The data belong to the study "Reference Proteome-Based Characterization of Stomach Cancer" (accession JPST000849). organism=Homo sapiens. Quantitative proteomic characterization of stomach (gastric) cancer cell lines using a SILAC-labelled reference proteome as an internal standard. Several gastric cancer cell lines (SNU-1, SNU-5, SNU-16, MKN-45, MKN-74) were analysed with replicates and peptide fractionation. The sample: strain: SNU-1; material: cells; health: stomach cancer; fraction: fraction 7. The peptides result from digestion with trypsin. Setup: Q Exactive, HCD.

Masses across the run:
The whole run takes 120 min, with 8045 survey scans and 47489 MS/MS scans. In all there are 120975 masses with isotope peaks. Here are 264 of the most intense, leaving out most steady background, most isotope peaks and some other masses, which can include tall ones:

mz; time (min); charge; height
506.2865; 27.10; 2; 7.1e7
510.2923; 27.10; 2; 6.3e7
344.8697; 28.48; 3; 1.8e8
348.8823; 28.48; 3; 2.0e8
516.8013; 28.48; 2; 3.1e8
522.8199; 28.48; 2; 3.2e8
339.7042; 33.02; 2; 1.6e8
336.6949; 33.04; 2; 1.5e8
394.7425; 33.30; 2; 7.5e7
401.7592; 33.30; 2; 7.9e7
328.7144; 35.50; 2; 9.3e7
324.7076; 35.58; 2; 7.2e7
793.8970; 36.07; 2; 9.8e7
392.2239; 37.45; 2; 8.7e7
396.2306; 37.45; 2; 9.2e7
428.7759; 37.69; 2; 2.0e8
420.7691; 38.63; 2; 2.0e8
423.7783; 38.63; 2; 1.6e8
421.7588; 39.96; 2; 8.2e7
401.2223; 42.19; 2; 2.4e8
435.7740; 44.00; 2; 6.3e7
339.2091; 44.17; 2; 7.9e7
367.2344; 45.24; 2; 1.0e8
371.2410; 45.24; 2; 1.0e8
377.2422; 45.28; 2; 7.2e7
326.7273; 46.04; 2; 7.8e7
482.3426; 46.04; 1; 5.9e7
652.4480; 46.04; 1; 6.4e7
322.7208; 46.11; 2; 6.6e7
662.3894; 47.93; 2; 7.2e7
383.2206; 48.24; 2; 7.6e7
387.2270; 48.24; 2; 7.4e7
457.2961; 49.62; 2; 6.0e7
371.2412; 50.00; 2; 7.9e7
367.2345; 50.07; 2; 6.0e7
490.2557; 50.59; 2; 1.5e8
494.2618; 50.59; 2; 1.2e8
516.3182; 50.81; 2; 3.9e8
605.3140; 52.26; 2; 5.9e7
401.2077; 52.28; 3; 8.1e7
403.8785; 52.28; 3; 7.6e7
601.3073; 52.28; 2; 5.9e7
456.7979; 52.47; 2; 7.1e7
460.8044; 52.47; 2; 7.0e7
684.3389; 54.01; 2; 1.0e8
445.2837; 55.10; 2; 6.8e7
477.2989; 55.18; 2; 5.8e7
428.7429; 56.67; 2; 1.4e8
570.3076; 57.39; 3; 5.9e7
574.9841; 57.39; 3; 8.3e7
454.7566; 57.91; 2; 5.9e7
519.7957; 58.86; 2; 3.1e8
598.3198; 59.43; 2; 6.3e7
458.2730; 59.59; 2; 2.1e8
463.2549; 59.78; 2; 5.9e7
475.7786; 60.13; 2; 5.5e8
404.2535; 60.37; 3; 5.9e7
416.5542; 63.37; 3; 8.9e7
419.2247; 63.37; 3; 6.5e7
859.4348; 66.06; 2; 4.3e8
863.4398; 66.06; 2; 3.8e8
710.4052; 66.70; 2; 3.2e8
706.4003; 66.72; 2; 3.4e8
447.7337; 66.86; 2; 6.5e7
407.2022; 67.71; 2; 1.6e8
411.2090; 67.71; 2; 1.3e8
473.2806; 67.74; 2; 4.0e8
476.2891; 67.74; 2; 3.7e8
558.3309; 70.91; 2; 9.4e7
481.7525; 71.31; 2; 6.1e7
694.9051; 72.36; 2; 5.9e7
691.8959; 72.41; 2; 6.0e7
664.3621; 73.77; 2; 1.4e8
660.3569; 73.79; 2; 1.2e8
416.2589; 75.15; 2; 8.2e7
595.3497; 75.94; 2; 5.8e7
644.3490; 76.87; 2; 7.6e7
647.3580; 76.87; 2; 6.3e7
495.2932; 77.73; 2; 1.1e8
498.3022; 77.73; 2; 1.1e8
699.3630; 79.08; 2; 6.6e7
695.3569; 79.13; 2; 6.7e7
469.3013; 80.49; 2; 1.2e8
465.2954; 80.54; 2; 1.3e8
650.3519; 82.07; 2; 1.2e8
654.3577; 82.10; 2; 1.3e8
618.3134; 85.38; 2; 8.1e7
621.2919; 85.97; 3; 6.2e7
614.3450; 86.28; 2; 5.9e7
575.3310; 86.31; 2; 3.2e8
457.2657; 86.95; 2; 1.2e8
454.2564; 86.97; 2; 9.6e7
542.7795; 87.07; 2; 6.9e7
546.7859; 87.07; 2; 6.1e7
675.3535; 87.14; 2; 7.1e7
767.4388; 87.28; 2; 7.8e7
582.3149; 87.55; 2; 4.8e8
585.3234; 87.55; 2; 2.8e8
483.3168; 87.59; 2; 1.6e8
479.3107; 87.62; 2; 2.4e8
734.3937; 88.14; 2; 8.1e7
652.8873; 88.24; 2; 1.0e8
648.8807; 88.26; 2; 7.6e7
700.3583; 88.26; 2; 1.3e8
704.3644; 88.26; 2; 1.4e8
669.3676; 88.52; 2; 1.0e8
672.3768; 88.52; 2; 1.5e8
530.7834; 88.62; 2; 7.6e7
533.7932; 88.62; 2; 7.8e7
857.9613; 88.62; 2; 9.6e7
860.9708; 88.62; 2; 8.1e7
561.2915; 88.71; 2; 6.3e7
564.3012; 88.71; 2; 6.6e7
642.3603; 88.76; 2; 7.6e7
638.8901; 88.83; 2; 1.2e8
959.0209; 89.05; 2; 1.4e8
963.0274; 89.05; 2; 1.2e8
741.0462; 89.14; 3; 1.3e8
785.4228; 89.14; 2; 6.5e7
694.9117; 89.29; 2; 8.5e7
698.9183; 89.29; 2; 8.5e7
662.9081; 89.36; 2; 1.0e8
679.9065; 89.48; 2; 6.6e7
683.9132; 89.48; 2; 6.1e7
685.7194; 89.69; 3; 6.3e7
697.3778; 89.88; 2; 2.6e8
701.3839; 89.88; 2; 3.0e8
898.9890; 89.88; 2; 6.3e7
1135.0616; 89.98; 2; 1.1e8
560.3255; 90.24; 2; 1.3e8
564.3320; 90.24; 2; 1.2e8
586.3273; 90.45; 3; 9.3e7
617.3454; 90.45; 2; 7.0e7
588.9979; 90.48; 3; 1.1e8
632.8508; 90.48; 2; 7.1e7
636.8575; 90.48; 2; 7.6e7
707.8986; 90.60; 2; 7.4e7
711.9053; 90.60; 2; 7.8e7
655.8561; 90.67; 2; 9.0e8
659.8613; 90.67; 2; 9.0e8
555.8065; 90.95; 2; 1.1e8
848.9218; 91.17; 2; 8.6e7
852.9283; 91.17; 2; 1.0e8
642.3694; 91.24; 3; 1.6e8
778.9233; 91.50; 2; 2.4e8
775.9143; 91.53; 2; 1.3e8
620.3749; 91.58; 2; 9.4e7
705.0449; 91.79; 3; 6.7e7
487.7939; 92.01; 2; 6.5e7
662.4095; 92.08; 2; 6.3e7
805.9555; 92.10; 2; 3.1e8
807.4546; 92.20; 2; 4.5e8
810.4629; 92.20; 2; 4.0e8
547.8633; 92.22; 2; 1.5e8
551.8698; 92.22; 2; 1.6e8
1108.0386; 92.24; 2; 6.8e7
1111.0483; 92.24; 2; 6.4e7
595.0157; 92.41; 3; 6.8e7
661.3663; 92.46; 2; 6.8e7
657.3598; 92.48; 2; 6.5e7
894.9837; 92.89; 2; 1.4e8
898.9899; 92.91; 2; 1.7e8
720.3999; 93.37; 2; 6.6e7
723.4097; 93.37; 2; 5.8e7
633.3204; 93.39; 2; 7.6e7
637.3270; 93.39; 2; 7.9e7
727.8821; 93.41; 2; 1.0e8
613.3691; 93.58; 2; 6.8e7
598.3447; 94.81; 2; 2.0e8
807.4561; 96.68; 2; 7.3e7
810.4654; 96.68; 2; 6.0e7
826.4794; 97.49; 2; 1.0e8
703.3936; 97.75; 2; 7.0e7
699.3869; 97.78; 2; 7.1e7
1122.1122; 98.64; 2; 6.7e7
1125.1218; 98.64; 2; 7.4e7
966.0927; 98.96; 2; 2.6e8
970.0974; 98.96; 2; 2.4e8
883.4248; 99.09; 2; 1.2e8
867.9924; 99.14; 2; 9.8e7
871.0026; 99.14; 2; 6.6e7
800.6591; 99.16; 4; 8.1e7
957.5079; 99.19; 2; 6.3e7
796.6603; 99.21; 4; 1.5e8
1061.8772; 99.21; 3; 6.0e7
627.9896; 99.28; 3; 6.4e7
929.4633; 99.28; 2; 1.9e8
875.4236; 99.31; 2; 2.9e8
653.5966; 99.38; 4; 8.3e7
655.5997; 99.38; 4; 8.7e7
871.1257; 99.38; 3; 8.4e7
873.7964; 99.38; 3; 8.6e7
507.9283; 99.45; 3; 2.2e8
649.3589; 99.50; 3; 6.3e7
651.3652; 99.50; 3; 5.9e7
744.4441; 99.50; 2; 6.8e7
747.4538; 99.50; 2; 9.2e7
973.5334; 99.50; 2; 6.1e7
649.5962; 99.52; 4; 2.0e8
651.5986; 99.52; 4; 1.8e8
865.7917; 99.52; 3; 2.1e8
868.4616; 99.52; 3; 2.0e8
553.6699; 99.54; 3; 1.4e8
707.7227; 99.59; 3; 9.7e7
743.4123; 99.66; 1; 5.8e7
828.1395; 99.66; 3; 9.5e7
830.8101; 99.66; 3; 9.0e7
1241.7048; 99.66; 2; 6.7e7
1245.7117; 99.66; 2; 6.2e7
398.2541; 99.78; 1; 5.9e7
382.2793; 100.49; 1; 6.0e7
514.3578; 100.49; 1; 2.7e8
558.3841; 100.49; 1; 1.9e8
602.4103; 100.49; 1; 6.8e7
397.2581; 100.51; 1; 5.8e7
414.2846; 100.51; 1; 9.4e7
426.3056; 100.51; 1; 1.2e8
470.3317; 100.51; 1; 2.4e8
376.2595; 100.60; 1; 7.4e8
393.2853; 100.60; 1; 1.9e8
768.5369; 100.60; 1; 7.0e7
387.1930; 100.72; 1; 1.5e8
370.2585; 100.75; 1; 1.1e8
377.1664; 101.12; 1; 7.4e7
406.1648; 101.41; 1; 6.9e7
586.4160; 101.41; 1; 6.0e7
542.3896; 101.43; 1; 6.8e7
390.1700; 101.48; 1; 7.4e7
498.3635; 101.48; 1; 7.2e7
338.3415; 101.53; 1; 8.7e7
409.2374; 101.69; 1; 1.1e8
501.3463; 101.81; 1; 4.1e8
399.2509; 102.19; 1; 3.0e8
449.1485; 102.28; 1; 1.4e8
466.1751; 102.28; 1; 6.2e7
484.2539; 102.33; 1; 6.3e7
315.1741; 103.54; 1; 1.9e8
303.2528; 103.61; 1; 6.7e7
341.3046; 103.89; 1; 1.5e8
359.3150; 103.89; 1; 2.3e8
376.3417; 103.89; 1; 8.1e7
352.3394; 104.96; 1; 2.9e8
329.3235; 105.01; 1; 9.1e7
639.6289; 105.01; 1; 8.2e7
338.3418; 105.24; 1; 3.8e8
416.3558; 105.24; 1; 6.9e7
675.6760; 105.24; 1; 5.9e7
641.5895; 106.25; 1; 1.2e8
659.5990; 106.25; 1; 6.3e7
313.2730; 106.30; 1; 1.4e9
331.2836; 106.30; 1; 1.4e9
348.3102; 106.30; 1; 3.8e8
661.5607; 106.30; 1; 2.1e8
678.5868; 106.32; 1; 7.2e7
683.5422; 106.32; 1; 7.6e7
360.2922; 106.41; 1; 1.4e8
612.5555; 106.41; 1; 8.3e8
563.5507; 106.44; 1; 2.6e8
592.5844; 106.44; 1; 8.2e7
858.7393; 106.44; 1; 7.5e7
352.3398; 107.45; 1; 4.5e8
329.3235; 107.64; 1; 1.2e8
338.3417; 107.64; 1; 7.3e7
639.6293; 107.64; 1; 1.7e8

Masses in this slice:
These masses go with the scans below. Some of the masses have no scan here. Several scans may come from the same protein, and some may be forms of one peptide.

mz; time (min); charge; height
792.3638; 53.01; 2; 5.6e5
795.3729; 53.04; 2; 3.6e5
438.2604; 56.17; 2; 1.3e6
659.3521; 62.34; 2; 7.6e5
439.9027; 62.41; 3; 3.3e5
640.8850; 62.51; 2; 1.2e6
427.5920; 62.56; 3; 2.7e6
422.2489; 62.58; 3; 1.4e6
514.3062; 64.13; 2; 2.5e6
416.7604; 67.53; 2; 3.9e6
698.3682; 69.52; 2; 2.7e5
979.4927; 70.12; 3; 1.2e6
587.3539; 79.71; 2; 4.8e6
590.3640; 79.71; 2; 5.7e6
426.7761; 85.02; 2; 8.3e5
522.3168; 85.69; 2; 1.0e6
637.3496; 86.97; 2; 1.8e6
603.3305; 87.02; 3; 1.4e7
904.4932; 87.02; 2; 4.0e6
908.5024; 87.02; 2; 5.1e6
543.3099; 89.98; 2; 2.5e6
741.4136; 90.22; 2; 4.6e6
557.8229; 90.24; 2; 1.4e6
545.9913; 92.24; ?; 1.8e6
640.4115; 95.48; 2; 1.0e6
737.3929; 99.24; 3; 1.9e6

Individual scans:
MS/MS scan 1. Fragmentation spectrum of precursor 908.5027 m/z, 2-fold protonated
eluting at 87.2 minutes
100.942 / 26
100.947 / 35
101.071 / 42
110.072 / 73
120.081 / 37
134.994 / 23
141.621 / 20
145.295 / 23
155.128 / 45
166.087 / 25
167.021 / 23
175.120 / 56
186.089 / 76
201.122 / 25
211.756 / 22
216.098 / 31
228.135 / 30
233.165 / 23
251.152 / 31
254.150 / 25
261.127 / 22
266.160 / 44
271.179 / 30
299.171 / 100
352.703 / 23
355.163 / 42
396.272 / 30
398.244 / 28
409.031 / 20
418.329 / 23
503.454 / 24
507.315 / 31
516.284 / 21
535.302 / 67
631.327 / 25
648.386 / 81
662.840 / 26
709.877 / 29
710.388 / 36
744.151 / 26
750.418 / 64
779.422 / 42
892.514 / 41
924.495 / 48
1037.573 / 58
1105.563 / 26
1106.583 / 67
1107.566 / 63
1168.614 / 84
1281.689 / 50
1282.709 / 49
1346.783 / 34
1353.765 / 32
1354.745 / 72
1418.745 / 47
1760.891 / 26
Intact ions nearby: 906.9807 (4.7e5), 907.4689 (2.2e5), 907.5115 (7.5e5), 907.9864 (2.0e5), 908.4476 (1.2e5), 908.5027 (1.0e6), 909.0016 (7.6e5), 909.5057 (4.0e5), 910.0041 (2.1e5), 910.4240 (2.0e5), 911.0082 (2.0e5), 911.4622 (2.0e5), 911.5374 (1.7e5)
Match: ANIVHLMLSSPEQIQK[Label:13C(6)15N(2)] [99%]
Marked peaks: 299.171: b3 | 1168.614: y10 | 648.386: b6 | 186.089: b2 | 110.072: imm. H | 535.302: b5 | 750.418: y6 | 1037.573: y9 | 1281.689: y11 | 924.495: y8 | 1418.745: y12 | 155.128: y1 | 266.160: y2-NH3 | 101.071: imm. Q | 355.163: internal PEQ | 779.422: b7 | 892.514: b8 | 251.152: internal HL | 228.135: internal NI | 396.272: y3 | 271.179: a3 | 709.877: y12++ | 398.244: b4 | 201.122: internal LS

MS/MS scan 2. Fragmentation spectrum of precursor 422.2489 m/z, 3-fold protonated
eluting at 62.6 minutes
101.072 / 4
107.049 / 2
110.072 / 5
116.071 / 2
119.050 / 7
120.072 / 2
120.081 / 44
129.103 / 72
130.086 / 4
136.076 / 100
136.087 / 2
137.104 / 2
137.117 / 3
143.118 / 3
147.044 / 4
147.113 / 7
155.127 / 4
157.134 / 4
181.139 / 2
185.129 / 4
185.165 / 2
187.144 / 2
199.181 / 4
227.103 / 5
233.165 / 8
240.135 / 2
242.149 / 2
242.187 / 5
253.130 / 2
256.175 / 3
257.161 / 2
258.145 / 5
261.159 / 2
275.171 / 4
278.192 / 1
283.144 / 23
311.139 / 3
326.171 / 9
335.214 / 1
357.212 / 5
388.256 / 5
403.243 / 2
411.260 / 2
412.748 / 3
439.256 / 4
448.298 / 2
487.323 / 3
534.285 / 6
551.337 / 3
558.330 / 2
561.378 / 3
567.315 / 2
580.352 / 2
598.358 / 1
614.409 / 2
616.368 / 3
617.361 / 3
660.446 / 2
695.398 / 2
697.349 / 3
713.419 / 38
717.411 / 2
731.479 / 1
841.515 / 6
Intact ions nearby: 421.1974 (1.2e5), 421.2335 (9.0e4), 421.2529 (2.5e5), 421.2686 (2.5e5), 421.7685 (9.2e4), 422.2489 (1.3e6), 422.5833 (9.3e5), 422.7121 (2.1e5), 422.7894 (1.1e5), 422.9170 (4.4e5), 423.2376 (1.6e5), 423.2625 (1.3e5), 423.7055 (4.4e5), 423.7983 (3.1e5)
Match: YFLKPEVLQK [99%]
Marked peaks: 136.076: imm. Y | 129.103: y1-H2O | 120.081: imm. F | 713.419: y6 | 283.144: a2 | 326.171: internal PEV | 233.165: internal FL-CO | 147.113: y1 | 841.515: y7 | 357.212: y6++ | 242.187: internal LK | 388.256: y3 | 258.145: y2-NH3 | 227.103: internal PE | 130.086: y1-NH3 | 275.171: y2 | 101.072: imm. Q | 439.256: internal PEVL | 551.337: y9++ | 311.139: b2 | 487.323: y4 | 616.368: y5 | 412.748: y7-NH3++ | 257.161: y2-H2O | 567.315: internal PEVLQ | 242.149: internal LQ | 261.159: internal FL | 598.358: y5-H2O

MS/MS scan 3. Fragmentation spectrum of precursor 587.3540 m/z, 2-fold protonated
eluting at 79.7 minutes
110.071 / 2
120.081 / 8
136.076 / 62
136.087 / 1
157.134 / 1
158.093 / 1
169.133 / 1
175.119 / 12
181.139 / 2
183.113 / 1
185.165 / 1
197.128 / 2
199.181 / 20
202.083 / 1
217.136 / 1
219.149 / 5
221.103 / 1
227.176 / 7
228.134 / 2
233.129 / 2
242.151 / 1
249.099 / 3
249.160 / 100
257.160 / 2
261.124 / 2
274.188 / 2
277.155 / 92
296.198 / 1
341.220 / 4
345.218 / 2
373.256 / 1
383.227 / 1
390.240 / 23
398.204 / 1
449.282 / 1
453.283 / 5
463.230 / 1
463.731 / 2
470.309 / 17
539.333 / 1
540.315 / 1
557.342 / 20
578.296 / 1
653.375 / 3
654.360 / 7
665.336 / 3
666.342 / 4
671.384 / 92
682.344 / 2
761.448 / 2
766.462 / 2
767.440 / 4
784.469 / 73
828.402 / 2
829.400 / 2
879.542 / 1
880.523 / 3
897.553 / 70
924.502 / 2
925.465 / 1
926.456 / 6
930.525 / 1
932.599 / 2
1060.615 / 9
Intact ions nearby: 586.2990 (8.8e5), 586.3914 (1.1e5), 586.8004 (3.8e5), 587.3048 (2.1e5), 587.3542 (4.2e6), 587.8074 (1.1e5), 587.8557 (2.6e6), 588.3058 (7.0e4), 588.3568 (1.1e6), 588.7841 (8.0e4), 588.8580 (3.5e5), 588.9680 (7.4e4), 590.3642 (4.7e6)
Match: LYLINSPVVR [99%]
Marked peaks: 249.160: a2 | 277.155: b2 | 671.384: y6 | 784.469: y7 | 897.553: y8 | 136.076: imm. Y | 390.240: b3 | 557.342: y5 | 199.181: internal LI-CO | 470.309: y4 | 175.119: y1 | 1060.615: y9 | 227.176: internal LI | 654.360: y6-NH3 | 453.283: y4-NH3 | 767.440: y7-NH3 | 341.220: internal LIN | 880.523: y8-NH3 | 653.375: y6-H2O | 228.134: internal IN | 257.160: y2-NH3 | 197.128: internal PV | 274.188: y2 | 766.462: y7-H2O | 449.282: y8++ | 296.198: internal PVV | 202.083: internal NS | 540.315: y5-NH3 | 169.133: internal PV-CO | 879.542: y8-H2O | 383.227: internal SPVV | 539.333: y5-H2O | 158.093: y1-NH3 | 398.204: internal NSPV | 373.256: y3

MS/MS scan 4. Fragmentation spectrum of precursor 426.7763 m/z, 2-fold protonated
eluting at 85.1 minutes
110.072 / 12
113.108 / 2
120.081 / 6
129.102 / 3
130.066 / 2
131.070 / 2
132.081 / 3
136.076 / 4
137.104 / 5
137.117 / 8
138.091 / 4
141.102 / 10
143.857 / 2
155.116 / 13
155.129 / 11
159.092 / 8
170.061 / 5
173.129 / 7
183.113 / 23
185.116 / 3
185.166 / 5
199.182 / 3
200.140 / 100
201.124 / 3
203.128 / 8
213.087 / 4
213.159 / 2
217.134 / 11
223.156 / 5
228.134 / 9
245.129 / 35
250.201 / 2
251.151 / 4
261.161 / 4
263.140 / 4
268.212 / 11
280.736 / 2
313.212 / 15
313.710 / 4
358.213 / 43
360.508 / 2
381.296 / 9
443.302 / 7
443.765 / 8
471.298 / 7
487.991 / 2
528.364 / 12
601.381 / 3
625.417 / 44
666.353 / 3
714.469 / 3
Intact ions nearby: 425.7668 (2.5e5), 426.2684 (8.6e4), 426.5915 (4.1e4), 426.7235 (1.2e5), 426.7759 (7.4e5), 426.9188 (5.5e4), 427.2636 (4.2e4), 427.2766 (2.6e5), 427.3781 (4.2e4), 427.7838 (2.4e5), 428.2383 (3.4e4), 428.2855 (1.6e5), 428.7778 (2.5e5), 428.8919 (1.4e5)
Match: NLPFLIK[Label:13C(6)15N(2)] [35%] / NLPFILK[Label:13C(6)15N(2)] [30%] / NLPFLLK[Label:13C(6)15N(2)] [30%]
Marked peaks under the best match: 200.140: a2 | 625.417: y5 | 358.213: internal LPF | 245.129: internal PF | 313.212: y5++ | 528.364: y4 | 217.134: internal PF-CO | 268.212: y2 | 155.129: y1 | 228.134: b2 | 381.296: y3 | 137.117: y1-H2O | 471.298: internal LPFL | 120.081: imm. F | 261.161: internal FL | 250.201: y2-H2O

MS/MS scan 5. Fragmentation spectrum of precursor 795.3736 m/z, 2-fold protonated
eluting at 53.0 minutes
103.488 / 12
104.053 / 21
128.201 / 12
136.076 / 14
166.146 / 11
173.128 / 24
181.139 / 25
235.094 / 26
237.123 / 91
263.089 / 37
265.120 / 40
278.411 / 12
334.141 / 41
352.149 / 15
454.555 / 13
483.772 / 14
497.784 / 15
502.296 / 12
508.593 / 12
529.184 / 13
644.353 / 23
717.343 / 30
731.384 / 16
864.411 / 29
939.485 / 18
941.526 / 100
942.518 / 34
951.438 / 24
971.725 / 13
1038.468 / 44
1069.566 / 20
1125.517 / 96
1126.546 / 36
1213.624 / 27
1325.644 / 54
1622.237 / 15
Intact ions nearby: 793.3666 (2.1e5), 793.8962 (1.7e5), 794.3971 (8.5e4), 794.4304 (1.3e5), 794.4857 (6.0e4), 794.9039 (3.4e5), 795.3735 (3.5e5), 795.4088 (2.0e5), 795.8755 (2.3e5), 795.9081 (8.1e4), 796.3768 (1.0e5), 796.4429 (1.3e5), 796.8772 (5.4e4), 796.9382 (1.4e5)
Match: TYSLSSSFSSSSSTR[Label:13C(6)] [99%]
Marked peaks: 1125.517: y11 | 237.123: a2 | 1325.644: y13 | 1038.468: y10 | 334.141: b3-H2O | 265.120: b2 | 717.343: y7 | 864.411: y8 | 181.139: y1 | 951.438: y9 | 352.149: b3 | 136.076: imm. Y

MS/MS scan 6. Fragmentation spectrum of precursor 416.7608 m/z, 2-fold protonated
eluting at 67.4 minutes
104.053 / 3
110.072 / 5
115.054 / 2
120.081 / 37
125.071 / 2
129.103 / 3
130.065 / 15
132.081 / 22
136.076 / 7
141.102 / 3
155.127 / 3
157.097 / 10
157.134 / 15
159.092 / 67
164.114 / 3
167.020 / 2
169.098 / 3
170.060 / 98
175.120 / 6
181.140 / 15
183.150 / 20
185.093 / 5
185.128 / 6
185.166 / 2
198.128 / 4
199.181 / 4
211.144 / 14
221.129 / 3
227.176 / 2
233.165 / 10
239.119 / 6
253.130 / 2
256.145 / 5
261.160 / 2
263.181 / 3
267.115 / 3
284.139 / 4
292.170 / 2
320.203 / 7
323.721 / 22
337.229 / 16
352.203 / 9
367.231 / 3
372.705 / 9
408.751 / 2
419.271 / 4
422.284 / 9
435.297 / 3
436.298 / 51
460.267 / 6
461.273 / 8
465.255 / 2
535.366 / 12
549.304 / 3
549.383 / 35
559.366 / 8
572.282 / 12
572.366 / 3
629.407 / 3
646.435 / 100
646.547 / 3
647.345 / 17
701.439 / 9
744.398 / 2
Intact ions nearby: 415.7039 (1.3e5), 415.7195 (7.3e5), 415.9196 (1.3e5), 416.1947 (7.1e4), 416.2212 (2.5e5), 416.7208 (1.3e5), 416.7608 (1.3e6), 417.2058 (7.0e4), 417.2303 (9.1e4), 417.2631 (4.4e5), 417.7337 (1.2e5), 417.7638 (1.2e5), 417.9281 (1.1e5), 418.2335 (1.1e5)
Match: WPIVGVR[Label:13C(6)] [99%]
Marked peaks: 646.435: y6 | 159.092: imm. W | 436.298: y4 | 549.383: y5 | 323.721: y6++ | 183.150: internal PI-CO | 337.229: y3 | 181.140: y1 | 211.144: internal PI | 157.097: internal VG | 320.203: y3-NH3 | 256.145: a2 | 419.271: y4-NH3 | 284.139: b2 | 263.181: y2-NH3 | 129.103: internal VG-CO | 164.114: y1-NH3 | 629.407: y6-NH3

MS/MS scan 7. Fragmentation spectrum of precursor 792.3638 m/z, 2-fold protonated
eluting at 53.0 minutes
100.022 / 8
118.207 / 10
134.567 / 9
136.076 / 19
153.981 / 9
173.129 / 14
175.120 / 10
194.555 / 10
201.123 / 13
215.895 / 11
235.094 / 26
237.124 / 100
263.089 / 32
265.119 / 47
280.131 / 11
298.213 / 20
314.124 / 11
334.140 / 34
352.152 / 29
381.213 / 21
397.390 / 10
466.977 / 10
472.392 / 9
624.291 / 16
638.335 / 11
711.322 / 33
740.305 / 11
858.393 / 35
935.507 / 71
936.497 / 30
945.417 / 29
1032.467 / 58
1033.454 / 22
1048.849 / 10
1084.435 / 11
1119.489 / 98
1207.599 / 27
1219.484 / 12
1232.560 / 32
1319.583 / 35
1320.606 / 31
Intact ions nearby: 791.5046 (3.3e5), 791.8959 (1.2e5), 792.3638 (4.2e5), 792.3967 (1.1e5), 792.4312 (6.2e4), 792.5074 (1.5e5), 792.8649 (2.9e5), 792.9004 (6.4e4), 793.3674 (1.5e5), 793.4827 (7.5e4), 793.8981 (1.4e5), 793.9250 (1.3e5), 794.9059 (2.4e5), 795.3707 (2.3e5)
Against scan 5, this peptide measures about 6.02 Da lighter. The peaks in common include that scan's b2 and b3. Moved by the same mass: that scan's y1 to 175.120, y7 to 711.322, y8 to 858.393, y9 to 945.417, y10 to 1032.467.
Match: TYSLSSSFSSSSSTR [99%]
Marked peaks: 237.124: a2 | 1119.489: y11 | 1032.467: y10 | 265.119: b2 | 858.393: y8 | 1319.583: y13 | 334.140: b3-H2O | 711.322: y7 | 1232.560: y12 | 945.417: y9 | 352.152: b3 | 136.076: imm. Y | 624.291: y6 | 173.129: internal SL-CO | 201.123: internal SL | 175.120: y1

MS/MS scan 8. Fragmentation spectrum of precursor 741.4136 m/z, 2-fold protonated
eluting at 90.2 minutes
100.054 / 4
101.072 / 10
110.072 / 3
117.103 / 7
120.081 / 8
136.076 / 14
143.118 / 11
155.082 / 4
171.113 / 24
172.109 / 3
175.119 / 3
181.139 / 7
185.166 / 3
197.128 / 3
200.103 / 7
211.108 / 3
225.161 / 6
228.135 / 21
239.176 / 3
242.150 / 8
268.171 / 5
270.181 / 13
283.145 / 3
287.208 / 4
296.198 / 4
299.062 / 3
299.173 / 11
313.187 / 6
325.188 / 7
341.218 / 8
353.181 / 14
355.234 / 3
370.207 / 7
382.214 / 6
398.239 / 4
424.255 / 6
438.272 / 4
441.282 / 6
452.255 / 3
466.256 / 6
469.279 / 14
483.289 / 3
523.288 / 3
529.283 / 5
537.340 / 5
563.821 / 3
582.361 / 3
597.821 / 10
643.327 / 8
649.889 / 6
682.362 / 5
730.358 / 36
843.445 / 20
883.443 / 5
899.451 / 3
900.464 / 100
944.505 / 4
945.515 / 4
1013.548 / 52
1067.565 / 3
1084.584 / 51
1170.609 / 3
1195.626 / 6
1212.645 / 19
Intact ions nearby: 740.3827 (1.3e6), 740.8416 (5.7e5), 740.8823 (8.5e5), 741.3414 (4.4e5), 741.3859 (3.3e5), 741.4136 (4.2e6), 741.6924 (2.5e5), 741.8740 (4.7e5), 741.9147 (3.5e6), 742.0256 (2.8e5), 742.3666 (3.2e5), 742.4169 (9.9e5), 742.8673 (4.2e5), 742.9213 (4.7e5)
Match: GLVQALGLSNFNSR[Label:13C(6)] [99%]
Marked peaks: 900.464: y8 | 1013.548: y9 | 1084.584: y10 | 730.358: y6 | 171.113: b2 | 228.135: internal VQ | 843.445: y7 | 1212.645: y11 | 469.279: b5 | 270.181: b3 | 143.118: a2 | 299.173: internal VQA | 101.072: imm. Q | 597.821: y11-H2O++ | 242.150: internal ALG | 643.327: y5 | 120.081: imm. F | 341.218: internal LVQ | 370.207: internal QALG | 200.103: internal QA | 181.139: y1 | 1195.626: y11-NH3 | 313.187: internal QAL | 382.214: y3 | 441.282: a5 | 529.283: y4 | 268.171: y2 | 883.443: y8-NH3 | 398.239: b4 | 582.361: b6 | 172.109: internal QA-CO | 355.234: internal ALGL | 452.255: b5-NH3 | 1067.565: y10-NH3

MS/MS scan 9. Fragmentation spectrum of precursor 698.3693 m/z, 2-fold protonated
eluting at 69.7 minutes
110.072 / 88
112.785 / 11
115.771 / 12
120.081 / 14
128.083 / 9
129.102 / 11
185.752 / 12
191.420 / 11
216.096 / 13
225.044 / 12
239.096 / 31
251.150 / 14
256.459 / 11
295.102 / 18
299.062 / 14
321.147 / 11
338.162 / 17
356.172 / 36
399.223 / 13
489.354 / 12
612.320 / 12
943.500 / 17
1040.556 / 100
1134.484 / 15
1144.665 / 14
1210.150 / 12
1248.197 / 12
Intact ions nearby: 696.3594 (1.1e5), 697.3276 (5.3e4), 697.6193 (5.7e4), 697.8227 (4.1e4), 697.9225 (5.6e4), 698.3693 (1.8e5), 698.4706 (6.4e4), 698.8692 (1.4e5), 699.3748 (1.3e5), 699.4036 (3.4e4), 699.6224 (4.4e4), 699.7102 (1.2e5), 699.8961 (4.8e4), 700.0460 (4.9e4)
Match: AFHPFIAGPYNR[Label:13C(6)] [65%]
Marked peaks: 1040.556: y9 | 110.072: imm. H | 356.172: b3 | 943.500: y8 | 338.162: b3-H2O | 120.081: imm. F | 612.320: y5

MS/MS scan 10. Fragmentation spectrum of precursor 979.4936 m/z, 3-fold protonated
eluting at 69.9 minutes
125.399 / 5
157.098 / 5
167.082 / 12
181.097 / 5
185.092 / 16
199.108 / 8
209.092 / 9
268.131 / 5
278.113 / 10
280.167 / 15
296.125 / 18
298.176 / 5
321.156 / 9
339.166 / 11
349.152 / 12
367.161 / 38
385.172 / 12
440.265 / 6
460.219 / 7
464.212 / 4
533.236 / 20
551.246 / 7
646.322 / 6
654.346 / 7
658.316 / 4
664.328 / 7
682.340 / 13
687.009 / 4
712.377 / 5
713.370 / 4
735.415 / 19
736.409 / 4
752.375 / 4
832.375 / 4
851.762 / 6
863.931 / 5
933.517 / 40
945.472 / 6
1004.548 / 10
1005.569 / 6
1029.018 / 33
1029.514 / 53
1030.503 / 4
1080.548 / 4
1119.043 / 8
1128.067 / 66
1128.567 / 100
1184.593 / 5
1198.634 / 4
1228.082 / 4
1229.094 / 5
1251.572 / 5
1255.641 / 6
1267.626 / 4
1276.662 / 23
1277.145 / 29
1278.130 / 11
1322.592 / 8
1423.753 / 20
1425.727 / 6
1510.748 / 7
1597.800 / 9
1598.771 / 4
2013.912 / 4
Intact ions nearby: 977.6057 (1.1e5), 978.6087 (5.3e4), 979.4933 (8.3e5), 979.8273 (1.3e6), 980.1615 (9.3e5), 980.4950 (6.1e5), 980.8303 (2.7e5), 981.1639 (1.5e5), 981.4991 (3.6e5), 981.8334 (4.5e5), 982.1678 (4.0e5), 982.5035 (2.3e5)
Match: EPSAPSIPTPAYQSSPAGGHAPTPPTPAPR [90%]
Marked peaks: 1128.567: y23++ isotope | 1128.067: y23++ | 1029.514: y21++ isotope | 933.517: y9 | 367.161: b4-H2O | 1029.018: y21++ | 1276.662: y26++ | 1423.753: y15 | 735.415: y7 | 296.125: b3-H2O | 185.092: internal PS | 280.167: internal PSI-H2O | 682.340: b7 | 385.172: b4 | 167.082: internal PS-H2O | 1004.548: y10 | 209.092: b2-H2O | 1597.800: y17 | 1119.043: y23-H2O++ | 199.108: a2 | 460.219: internal PAYQ | 664.328: b7-H2O | 1510.748: y16 | 551.246: b6-H2O | 654.346: a7 | 1255.641: y13 | 440.265: y4 | 712.377: y15++ | 157.098: internal PS-CO | 298.176: internal PSI | 1184.593: y24++ | 658.316: internal PTPAYQ | 1030.503: b11-H2O | 1267.626: y26-H2O++ | 1198.634: y12 | 464.212: b5-H2O

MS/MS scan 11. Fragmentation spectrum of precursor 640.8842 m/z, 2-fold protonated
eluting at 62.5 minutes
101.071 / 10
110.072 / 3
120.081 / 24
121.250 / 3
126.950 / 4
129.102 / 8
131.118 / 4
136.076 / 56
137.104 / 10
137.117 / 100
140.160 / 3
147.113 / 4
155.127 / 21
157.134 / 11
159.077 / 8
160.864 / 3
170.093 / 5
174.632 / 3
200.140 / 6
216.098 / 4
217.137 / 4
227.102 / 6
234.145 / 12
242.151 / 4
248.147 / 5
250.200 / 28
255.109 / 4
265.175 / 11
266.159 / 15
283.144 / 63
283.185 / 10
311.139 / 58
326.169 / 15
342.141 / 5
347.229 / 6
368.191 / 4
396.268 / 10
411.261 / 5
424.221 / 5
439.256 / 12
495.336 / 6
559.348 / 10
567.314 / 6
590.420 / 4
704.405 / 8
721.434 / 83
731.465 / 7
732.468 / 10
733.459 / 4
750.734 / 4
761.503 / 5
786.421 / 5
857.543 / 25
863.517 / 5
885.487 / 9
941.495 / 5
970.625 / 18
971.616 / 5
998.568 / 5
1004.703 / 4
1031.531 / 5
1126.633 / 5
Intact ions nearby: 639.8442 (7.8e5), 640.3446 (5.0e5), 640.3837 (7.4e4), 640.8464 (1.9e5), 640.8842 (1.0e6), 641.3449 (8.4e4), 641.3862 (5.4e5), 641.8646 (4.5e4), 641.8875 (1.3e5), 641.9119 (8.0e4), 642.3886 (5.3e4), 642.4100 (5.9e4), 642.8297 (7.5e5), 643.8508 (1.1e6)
Compared with scan 2, the neutral mass is about 16.03 Da heavier. Shared peaks include scan 2's b2. Shifted by that mass, divided by the ion's charge: scan 2's y7 to 857.543, y9++ to 559.348.
Match: YFLK[Label:13C(6)15N(2)]PEVLQK[Label:13C(6)15N(2)] [99%]
Marked peaks: 137.117: y1-H2O | 721.434: y6 | 283.144: a2 | 311.139: b2 | 136.076: imm. Y | 250.200: internal LK[Label:13C(6)15N(2)] | 857.543: y7 | 120.081: imm. F | 155.127: y1 | 970.625: y8 | 326.169: internal PEV | 266.159: y2-NH3 | 439.256: internal PEVL | 265.175: y2-H2O | 101.071: imm. Q | 559.348: y9++ | 396.268: y3 | 283.185: y2 | 885.487: b7 | 704.405: y6-NH3 | 567.314: internal PEVLQ | 227.102: internal PE | 495.336: y4 | 1126.633: b9 | 424.221: b3 | 998.568: b8 | 786.421: b6 | 242.151: internal LQ

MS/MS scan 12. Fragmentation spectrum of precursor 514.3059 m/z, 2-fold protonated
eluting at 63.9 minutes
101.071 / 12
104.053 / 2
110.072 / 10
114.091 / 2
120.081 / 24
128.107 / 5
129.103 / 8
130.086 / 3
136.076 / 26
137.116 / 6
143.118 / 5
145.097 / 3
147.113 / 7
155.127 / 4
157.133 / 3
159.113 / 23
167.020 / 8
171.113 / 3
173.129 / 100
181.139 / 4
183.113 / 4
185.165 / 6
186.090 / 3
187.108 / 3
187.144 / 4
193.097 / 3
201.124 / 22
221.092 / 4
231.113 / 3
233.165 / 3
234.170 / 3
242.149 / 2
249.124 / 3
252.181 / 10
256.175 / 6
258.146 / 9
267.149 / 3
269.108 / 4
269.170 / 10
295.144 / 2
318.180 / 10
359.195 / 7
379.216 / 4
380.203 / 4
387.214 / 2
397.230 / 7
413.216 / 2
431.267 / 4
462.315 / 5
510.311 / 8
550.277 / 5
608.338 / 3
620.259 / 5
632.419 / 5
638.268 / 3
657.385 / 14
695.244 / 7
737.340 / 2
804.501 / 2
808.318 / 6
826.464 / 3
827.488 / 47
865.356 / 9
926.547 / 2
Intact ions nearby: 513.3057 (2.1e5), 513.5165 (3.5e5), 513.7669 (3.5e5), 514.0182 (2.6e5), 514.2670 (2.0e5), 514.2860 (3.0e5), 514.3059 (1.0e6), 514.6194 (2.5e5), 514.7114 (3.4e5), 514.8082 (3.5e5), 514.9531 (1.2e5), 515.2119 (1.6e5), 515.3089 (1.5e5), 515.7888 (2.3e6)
Match: TVGLFLQGGK[Label:13C(6)15N(2)] [99%]
Marked peaks: 173.129: a2 | 827.488: y8 | 120.081: imm. F | 201.124: b2 | 657.385: y6 | 101.071: imm. Q | 269.170: y3 | 318.180: internal GLF | 258.146: b3 | 510.311: y5 | 397.230: y4 | 137.116: y1-H2O | 143.118: internal GL-CO | 379.216: y4-H2O | 380.203: y4-NH3 | 155.127: y1 | 431.267: internal GLFL | 183.113: b2-H2O | 171.113: internal GL | 926.547: y9 | 242.149: internal LQ

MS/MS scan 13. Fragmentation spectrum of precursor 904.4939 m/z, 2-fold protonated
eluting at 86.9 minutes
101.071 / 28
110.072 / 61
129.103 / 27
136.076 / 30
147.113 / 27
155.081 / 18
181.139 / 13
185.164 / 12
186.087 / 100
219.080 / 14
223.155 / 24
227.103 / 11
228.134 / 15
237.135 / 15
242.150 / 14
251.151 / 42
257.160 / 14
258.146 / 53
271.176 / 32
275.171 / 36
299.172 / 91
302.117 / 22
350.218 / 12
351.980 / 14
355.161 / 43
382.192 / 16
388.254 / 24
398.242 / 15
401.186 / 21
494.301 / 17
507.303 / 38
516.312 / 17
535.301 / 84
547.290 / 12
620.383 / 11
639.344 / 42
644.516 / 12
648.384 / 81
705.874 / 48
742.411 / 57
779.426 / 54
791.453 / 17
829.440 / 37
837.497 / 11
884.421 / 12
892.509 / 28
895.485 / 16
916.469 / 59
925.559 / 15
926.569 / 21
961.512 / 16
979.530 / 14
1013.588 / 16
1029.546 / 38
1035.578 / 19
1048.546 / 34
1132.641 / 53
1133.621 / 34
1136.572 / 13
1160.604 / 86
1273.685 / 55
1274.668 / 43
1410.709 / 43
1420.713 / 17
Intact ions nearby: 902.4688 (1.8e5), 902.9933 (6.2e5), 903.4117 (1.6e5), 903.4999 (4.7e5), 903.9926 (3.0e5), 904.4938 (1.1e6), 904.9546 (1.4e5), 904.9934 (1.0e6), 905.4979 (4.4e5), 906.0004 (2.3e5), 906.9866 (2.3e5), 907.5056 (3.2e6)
Compared with scan 1, the neutral mass is about 8.02 Da lighter. Shared peaks include scan 1's b2, b3, b4, b5, b6, b7 and b8. Moved by the same mass: scan 1's y1 to 147.113, y3 to 388.254, y6 to 742.411, y8 to 916.469, y9 to 1029.546.
Match: ANIVHLMLSSPEQIQK [99%]
Marked peaks: 186.087: b2 | 299.172: b3 | 1160.604: y10 | 535.301: b5 | 648.384: b6 | 110.072: imm. H | 916.469: y8 | 742.411: y6 | 1273.685: y11 | 779.426: b7 | 258.146: y2-NH3 | 705.874: y12++ | 355.161: internal PEQ | 1274.668: b12-H2O | 251.151: internal HL | 1029.546: y9 | 507.303: a5 | 829.440: y7 | 275.171: y2 | 1048.546: b10-H2O | 271.176: a3 | 101.071: imm. Q | 892.509: b8 | 147.113: y1 | 129.103: y1-H2O | 388.254: y3 | 223.155: internal HL-CO | 516.312: y4 | 1420.713: b13 | 382.192: internal HLM | 895.485: precursor-H2O++ | 228.134: internal NI | 237.135: internal VH | 398.242: b4 | 242.150: internal QI | 257.160: y2-H2O | 979.530: b9 | 350.218: internal IVH | 227.103: internal PE

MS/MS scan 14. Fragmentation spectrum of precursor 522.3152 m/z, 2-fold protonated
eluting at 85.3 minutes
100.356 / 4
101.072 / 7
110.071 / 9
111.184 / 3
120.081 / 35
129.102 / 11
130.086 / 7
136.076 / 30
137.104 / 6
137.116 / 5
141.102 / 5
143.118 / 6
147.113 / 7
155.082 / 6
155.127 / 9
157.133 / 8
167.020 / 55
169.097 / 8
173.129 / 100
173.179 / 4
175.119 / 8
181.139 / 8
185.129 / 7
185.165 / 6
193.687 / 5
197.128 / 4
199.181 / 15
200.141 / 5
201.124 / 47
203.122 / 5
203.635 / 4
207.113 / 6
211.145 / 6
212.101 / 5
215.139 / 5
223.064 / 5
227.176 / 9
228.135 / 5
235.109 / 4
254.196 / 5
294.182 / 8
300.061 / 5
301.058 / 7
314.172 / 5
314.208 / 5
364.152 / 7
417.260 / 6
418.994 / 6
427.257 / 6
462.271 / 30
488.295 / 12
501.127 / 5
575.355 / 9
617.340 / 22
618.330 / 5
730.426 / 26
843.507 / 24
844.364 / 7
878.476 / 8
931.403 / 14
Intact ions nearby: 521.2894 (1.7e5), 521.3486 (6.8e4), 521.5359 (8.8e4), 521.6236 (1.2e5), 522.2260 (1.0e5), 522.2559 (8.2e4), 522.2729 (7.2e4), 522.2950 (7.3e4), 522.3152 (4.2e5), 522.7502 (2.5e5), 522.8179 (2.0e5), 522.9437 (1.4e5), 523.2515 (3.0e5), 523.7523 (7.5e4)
Match: SLLLEAYVK[Label:13C(6)15N(2)] [99%]
Marked peaks: 173.129: a2 | 201.124: b2 | 136.076: imm. Y | 730.426: y6 | 843.507: y7 | 617.340: y5 | 199.181: internal LL-CO | 488.295: y4 | 155.127: y1 | 227.176: internal LL | 364.152: internal EAY | 427.257: internal LLEA | 417.260: y3 | 207.113: internal AY-CO | 314.208: b3 | 137.116: y1-H2O | 254.196: y2 | 314.172: internal LEA | 235.109: internal AY

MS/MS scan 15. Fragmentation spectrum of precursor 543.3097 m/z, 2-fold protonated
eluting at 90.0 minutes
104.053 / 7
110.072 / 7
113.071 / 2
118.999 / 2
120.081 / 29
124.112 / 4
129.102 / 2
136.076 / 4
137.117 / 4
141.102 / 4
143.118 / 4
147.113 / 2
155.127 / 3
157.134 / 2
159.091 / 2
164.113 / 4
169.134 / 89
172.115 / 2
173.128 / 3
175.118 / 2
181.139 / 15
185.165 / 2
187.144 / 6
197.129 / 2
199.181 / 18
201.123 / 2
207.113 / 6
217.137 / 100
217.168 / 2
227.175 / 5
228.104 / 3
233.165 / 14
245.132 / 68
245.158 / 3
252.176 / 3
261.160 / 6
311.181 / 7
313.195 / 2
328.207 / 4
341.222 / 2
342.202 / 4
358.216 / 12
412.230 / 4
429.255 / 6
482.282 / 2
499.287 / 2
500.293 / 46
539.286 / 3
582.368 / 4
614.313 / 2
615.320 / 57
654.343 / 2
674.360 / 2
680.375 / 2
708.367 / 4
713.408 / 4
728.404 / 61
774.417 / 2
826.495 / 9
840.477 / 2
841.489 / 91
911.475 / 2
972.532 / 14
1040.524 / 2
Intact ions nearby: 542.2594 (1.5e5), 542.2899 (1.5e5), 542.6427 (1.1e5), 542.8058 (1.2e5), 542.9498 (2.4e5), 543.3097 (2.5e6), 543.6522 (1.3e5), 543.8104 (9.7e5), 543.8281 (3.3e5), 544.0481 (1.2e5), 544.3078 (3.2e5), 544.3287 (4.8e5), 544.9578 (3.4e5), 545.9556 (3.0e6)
Match: LMLLDATFR[Label:13C(6)] [99%]
Marked peaks: 217.137: a2 | 841.489: y7 | 245.132: b2 | 728.404: y6 | 615.320: y5 | 500.293: y4 | 120.081: imm. F | 199.181: internal LL-CO | 181.139: y1 | 972.532: y8 | 358.216: b3 | 104.053: imm. M | 311.181: y2-NH3 | 429.255: y3 | 227.175: internal LL | 342.202: internal LLD | 164.113: y1-NH3 | 412.230: y3-NH3 | 328.207: y2 | 482.282: y4-H2O

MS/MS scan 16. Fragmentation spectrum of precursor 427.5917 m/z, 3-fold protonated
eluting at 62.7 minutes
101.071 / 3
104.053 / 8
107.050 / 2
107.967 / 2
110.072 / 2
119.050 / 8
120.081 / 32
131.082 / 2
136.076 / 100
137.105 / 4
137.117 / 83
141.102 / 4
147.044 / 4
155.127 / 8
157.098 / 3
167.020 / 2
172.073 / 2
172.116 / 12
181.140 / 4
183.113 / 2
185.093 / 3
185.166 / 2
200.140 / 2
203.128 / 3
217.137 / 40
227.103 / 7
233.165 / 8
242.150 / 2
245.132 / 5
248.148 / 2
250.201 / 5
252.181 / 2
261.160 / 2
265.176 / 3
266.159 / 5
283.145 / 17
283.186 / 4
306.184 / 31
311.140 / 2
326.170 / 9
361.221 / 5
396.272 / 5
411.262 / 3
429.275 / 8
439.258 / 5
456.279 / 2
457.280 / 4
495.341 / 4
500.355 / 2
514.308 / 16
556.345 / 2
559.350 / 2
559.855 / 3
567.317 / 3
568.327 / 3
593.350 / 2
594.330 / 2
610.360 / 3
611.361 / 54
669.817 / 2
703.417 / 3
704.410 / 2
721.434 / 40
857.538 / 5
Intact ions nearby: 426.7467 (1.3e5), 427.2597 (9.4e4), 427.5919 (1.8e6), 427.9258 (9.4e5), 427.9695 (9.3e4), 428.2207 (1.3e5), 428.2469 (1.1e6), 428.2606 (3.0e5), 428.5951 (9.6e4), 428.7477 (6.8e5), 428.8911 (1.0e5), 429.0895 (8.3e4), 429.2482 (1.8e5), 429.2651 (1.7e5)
Same neutral mass as scan 11, at another charge and at about the same time. Recurring here: that scan's b2, y1, y2, y3, y4, y6, y7 and y9++.
Match: YFLK[Label:13C(6)15N(2)]PEVLQK[Label:13C(6)15N(2)] [99%]
Marked peaks: 136.076: imm. Y | 137.117: y1-H2O | 721.434: y6 | 120.081: imm. F | 283.145: a2 | 326.170: internal PEV | 429.275: y7++ | 155.127: y1 | 266.159: y2-NH3 | 361.221: y6++ | 857.538: y7 | 439.258: internal PEVL | 396.272: y3 | 283.186: y2 | 495.341: y4 | 101.071: imm. Q | 567.317: internal PEVLQ | 559.855: y9++ isotope | 265.176: y2-H2O | 703.417: y6-H2O | 704.410: y6-NH3 | 559.350: y9++ | 311.140: b2

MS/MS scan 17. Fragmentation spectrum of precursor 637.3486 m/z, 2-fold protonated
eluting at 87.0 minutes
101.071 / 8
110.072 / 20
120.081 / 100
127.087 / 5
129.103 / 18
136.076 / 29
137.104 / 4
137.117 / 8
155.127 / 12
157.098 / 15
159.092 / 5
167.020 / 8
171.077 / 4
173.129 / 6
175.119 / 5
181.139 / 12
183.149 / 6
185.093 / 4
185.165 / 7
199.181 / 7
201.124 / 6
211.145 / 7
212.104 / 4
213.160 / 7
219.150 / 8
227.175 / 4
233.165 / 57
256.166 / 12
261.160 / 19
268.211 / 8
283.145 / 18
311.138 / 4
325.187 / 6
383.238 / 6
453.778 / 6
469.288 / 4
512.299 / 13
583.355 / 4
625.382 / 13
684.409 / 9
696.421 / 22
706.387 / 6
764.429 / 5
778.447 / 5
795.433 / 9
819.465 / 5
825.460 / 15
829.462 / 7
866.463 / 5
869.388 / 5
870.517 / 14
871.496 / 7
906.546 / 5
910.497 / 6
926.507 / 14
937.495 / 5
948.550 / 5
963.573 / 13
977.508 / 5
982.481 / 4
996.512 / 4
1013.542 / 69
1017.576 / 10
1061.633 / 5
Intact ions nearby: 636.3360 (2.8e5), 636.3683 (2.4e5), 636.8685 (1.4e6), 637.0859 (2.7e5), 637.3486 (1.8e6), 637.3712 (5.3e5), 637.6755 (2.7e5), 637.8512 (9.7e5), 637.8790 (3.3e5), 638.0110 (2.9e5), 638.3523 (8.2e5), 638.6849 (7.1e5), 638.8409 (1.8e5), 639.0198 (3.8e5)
Match: FLSTEAISIMR[Label:13C(6)] [99%]
Marked peaks: 120.081: imm. F | 1013.542: y9 | 233.165: a2 | 696.421: y6 | 261.160: b2 | 825.460: y7 | 926.507: y8 | 512.299: y4 | 625.382: y5 | 181.139: y1 | 173.129: internal LS-CO | 201.124: internal LS | 996.512: y9-NH3

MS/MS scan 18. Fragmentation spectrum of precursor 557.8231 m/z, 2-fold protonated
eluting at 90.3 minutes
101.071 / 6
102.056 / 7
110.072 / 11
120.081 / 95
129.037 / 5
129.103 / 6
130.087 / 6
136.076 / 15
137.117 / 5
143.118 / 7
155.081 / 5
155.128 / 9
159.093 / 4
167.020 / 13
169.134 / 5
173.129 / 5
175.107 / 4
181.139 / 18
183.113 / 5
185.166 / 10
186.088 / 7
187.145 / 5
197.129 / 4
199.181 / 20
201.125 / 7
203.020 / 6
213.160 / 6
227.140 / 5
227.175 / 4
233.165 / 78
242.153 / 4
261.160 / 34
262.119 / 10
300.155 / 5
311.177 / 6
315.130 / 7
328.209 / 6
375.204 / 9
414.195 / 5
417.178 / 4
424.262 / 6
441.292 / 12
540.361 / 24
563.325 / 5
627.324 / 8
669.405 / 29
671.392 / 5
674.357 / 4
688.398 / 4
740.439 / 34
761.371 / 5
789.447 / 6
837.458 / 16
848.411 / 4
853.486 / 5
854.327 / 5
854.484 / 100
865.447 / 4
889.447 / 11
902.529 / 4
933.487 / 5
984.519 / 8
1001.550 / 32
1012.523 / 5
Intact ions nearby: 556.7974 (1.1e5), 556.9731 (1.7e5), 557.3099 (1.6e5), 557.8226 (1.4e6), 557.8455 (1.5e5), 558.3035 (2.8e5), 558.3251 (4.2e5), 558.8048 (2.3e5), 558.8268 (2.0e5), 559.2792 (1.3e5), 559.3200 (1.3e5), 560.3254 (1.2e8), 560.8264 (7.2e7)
Match: IFNAEVLFR[Label:13C(6)] [99%]
Marked peaks: 854.484: y7 | 120.081: imm. F | 233.165: a2 | 740.439: y6 | 261.160: b2 | 1001.550: y8 | 669.405: y5 | 540.361: y4 | 181.139: y1 | 837.458: y7-NH3 | 441.292: y3 | 262.119: internal FN | 185.166: internal VL-CO | 375.204: b3 | 984.519: y8-NH3 | 186.088: internal NA | 315.130: internal NAE | 102.056: imm. E | 424.262: y3-NH3 | 213.160: internal VL | 328.209: y2 | 300.155: internal AEV | 674.357: b6

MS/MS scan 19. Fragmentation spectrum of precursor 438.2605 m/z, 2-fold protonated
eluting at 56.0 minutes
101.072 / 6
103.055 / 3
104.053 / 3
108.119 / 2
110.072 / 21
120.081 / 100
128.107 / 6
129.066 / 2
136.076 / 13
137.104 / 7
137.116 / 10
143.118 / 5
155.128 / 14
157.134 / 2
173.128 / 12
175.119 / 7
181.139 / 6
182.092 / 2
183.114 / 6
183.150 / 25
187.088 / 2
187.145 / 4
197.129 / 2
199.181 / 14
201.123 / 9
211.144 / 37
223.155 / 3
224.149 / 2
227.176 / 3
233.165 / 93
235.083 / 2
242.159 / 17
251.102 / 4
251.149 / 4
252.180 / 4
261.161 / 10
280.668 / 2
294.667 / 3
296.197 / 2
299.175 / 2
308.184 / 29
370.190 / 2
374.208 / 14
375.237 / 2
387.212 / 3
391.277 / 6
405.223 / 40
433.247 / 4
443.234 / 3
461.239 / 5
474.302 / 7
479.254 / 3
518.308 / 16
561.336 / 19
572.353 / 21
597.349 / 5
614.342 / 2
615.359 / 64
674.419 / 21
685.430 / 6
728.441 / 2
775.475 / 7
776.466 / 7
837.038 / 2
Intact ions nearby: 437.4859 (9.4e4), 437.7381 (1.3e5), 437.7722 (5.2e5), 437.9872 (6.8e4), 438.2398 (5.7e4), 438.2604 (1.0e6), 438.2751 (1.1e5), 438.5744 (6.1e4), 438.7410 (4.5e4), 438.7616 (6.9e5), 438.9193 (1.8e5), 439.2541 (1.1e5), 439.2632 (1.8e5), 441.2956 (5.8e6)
Match: FIPLYSK[Label:13C(6)15N(2)] [99%]
Marked peaks: 120.081: imm. F | 233.165: a2 | 615.359: y5 | 405.223: y3 | 211.144: internal IP | 308.184: y5++ | 183.150: internal IP-CO | 242.159: y2 | 518.308: y4 | 155.128: y1 | 374.208: internal PLY | 136.076: imm. Y | 137.116: y1-H2O | 261.161: b2 | 461.239: internal PLYS | 597.349: y5-H2O | 251.102: internal YS | 387.212: y3-H2O | 728.441: y6 | 224.149: y2-H2O | 299.175: y5-H2O++

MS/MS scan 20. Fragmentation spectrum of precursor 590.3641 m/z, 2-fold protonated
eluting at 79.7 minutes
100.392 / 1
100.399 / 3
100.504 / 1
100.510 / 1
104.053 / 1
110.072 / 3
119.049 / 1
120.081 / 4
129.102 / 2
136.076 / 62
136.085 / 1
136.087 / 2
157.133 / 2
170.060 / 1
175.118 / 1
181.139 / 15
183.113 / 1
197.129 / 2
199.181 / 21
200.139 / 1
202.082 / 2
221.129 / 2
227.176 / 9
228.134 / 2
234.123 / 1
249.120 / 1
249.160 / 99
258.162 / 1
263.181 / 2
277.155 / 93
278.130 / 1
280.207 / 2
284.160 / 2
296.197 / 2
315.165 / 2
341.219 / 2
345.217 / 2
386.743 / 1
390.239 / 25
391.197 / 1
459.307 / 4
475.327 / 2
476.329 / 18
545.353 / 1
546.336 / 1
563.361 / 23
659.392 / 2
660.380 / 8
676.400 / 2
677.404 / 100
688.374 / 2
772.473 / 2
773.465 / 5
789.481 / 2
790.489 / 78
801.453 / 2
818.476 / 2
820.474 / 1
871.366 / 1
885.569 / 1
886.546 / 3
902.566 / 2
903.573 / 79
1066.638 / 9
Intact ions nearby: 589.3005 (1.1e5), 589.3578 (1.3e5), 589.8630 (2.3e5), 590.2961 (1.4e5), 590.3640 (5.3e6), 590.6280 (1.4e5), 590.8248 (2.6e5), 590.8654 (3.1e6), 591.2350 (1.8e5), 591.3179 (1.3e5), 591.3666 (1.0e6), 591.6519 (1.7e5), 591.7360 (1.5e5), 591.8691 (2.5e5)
Relative to scan 3, the neutral mass is about 6.02 Da heavier. Recurring here: scan 3's b2 and b3. Shifted by that mass: scan 3's y1 to 181.139, y2 to 280.207, y4 to 476.329, y5 to 563.361, y6 to 677.404.
Match: LYLINSPVVR[Label:13C(6)] [99%]
Marked peaks: 677.404: y6 | 249.160: a2 | 277.155: b2 | 903.573: y8 | 790.489: y7 | 136.076: imm. Y | 390.239: b3 | 563.361: y5 | 199.181: internal LI-CO | 476.329: y4 | 181.139: y1 | 1066.638: y9 | 227.176: internal LI | 660.380: y6-NH3 | 773.465: y7-NH3 | 459.307: y4-NH3 | 886.546: y8-NH3 | 659.392: y6-H2O | 263.181: y2-NH3 | 772.473: y7-H2O | 801.453: b7 | 228.134: internal IN | 341.219: internal LIN | 315.165: internal INS | 296.197: internal PVV | 202.082: internal NS | 197.129: internal PV | 280.207: y2 | 284.160: internal SPV | 545.353: y5-H2O | 885.569: y8-H2O | 386.743: y7-H2O++ | 546.336: y5-NH3 | 200.139: internal IN-CO

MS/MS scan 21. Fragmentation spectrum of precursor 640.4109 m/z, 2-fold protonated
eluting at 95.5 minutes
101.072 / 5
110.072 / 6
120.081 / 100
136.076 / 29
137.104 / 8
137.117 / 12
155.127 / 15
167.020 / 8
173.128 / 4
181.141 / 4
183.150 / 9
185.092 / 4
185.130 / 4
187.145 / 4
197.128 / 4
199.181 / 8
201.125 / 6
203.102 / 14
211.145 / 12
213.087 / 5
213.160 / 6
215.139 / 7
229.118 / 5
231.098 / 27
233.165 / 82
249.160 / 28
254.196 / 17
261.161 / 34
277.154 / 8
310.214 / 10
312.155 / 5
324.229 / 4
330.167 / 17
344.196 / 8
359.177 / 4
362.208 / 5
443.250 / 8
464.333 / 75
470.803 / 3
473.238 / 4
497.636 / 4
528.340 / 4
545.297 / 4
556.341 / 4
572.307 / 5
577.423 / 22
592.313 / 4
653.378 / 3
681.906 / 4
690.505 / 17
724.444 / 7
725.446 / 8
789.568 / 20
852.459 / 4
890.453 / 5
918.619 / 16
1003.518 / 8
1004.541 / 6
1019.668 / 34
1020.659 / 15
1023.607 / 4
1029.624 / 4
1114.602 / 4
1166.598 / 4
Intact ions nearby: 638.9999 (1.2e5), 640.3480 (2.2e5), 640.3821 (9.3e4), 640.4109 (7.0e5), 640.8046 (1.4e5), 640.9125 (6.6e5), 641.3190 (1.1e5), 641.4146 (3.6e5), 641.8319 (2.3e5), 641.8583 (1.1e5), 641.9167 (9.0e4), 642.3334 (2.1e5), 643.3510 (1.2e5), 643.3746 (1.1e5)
Match: FLTEVLLPIVK[Label:13C(6)15N(2)] [99%]
Marked peaks: 120.081: imm. F | 233.165: a2 | 464.333: y4 | 1019.668: y9 | 261.161: b2 | 231.098: internal TE | 577.423: y5 | 789.568: y7 | 690.505: y6 | 254.196: y2 | 330.167: internal TEV | 918.619: y8 | 155.127: y1 | 203.102: internal TE-CO | 211.145: internal LP | 137.117: y1-H2O | 310.214: internal PIV | 183.150: internal LP-CO | 443.250: internal LTEV | 344.196: b3-H2O | 215.139: internal LT | 213.160: internal VL | 201.125: internal EV-CO | 572.307: b5-H2O | 362.208: b3 | 312.155: internal TEV-H2O | 229.118: internal EV | 213.087: internal TE-H2O | 473.238: b4-H2O | 187.145: internal LT-CO | 324.229: internal LLP | 197.128: internal LT-H2O

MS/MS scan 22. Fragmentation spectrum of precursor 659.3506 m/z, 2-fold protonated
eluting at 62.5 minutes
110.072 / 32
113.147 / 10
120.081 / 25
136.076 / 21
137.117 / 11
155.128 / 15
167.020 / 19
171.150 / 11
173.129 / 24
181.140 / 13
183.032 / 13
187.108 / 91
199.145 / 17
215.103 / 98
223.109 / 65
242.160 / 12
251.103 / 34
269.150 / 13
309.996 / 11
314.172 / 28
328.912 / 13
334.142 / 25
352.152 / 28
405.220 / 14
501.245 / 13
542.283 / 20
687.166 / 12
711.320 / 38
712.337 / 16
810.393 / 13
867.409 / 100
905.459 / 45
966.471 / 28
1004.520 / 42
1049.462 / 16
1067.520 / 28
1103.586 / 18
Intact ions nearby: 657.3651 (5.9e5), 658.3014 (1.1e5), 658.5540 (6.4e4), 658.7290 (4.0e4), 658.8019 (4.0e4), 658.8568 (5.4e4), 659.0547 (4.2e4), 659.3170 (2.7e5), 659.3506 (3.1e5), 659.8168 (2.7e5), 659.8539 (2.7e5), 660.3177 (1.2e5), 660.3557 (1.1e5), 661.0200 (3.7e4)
Match: DVVVSLYHYSK[Label:13C(6)15N(2)] [99%]
Marked peaks: 215.103: b2 | 187.108: a2 | 223.109: internal YS-CO | 905.459: y7 | 1004.520: y8 | 251.103: internal YS | 110.072: imm. H | 314.172: b3 | 136.076: imm. Y | 542.283: y4 | 1103.586: y9 | 199.145: internal VV | 155.128: y1 | 405.220: y3 | 501.245: internal SLYH | 242.160: y2 | 171.150: internal VV-CO | 137.117: y1-H2O

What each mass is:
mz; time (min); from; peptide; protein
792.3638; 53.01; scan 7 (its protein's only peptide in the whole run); TYSLSSSFSSSSSTR; CCNT1 (rests on one peptide)
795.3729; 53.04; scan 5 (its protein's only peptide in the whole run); TYSLSSSFSSSSSTR[Label:13C(6)]; CCNT1 (rests on one peptide)
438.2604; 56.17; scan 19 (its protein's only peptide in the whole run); FIPLYSK[Label:13C(6)15N(2)]; USP10 (rests on one peptide)
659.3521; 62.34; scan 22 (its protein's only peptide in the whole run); DVVVSLYHYSK[Label:13C(6)15N(2)]; SULT2B1 (rests on one peptide)
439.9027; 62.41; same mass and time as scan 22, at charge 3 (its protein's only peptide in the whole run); DVVVSLYHYSK[Label:13C(6)15N(2)]; SULT2B1 (rests on one peptide)
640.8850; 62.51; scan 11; YFLK[Label:13C(6)15N(2)]PEVLQK[Label:13C(6)15N(2)]; NCEH1
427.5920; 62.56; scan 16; YFLK[Label:13C(6)15N(2)]PEVLQK[Label:13C(6)15N(2)]; NCEH1
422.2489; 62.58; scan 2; YFLKPEVLQK; NCEH1
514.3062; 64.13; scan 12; TVGLFLQGGK[Label:13C(6)15N(2)]; GPD2
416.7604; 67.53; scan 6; WPIVGVR[Label:13C(6)]; GPD2
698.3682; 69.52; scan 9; AFHPFIAGPYNR[Label:13C(6)] (uncertain); HDLBP, if the peptide is right
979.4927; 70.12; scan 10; EPSAPSIPTPAYQSSPAGGHAPTPPTPAPR; PDCD6IP
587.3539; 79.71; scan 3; LYLINSPVVR; IARS1
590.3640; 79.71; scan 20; LYLINSPVVR[Label:13C(6)]; IARS1
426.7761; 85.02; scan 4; NLPFLIK[Label:13C(6)15N(2)] (I or L uncertain); PATL1 (or a close relative)
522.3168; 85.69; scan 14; SLLLEAYVK[Label:13C(6)15N(2)]; CNOT1
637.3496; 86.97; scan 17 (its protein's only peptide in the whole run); FLSTEAISIMR[Label:13C(6)]; PKN2 (rests on one peptide)
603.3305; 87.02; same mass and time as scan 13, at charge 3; ANIVHLMLSSPEQIQK; CSE1L
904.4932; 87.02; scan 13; ANIVHLMLSSPEQIQK; CSE1L
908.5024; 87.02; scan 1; ANIVHLMLSSPEQIQK[Label:13C(6)15N(2)]; CSE1L
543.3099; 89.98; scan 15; LMLLDATFR[Label:13C(6)]; NCEH1
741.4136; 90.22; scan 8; GLVQALGLSNFNSR[Label:13C(6)]; AKR1A1
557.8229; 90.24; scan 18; IFNAEVLFR[Label:13C(6)]; DRG2
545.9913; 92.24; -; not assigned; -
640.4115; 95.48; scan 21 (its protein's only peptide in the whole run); FLTEVLLPIVK[Label:13C(6)15N(2)]; MED23 (rests on one peptide)
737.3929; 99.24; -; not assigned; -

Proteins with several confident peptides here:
- Scans 2, 11, 15 and 16: 2 peptides of Neutral cholesterol ester hydrolase 1 (NCEH1, Q6PIU2). These scans cover residues 33-41 and 168-177 of its 408 residues.
- Scans 6 and 12: 2 peptides of Glycerol-3-phosphate dehydrogenase, mitochondrial (GPD2, P43304). These scans cover residues 464-473 and 519-525 of its 727 residues.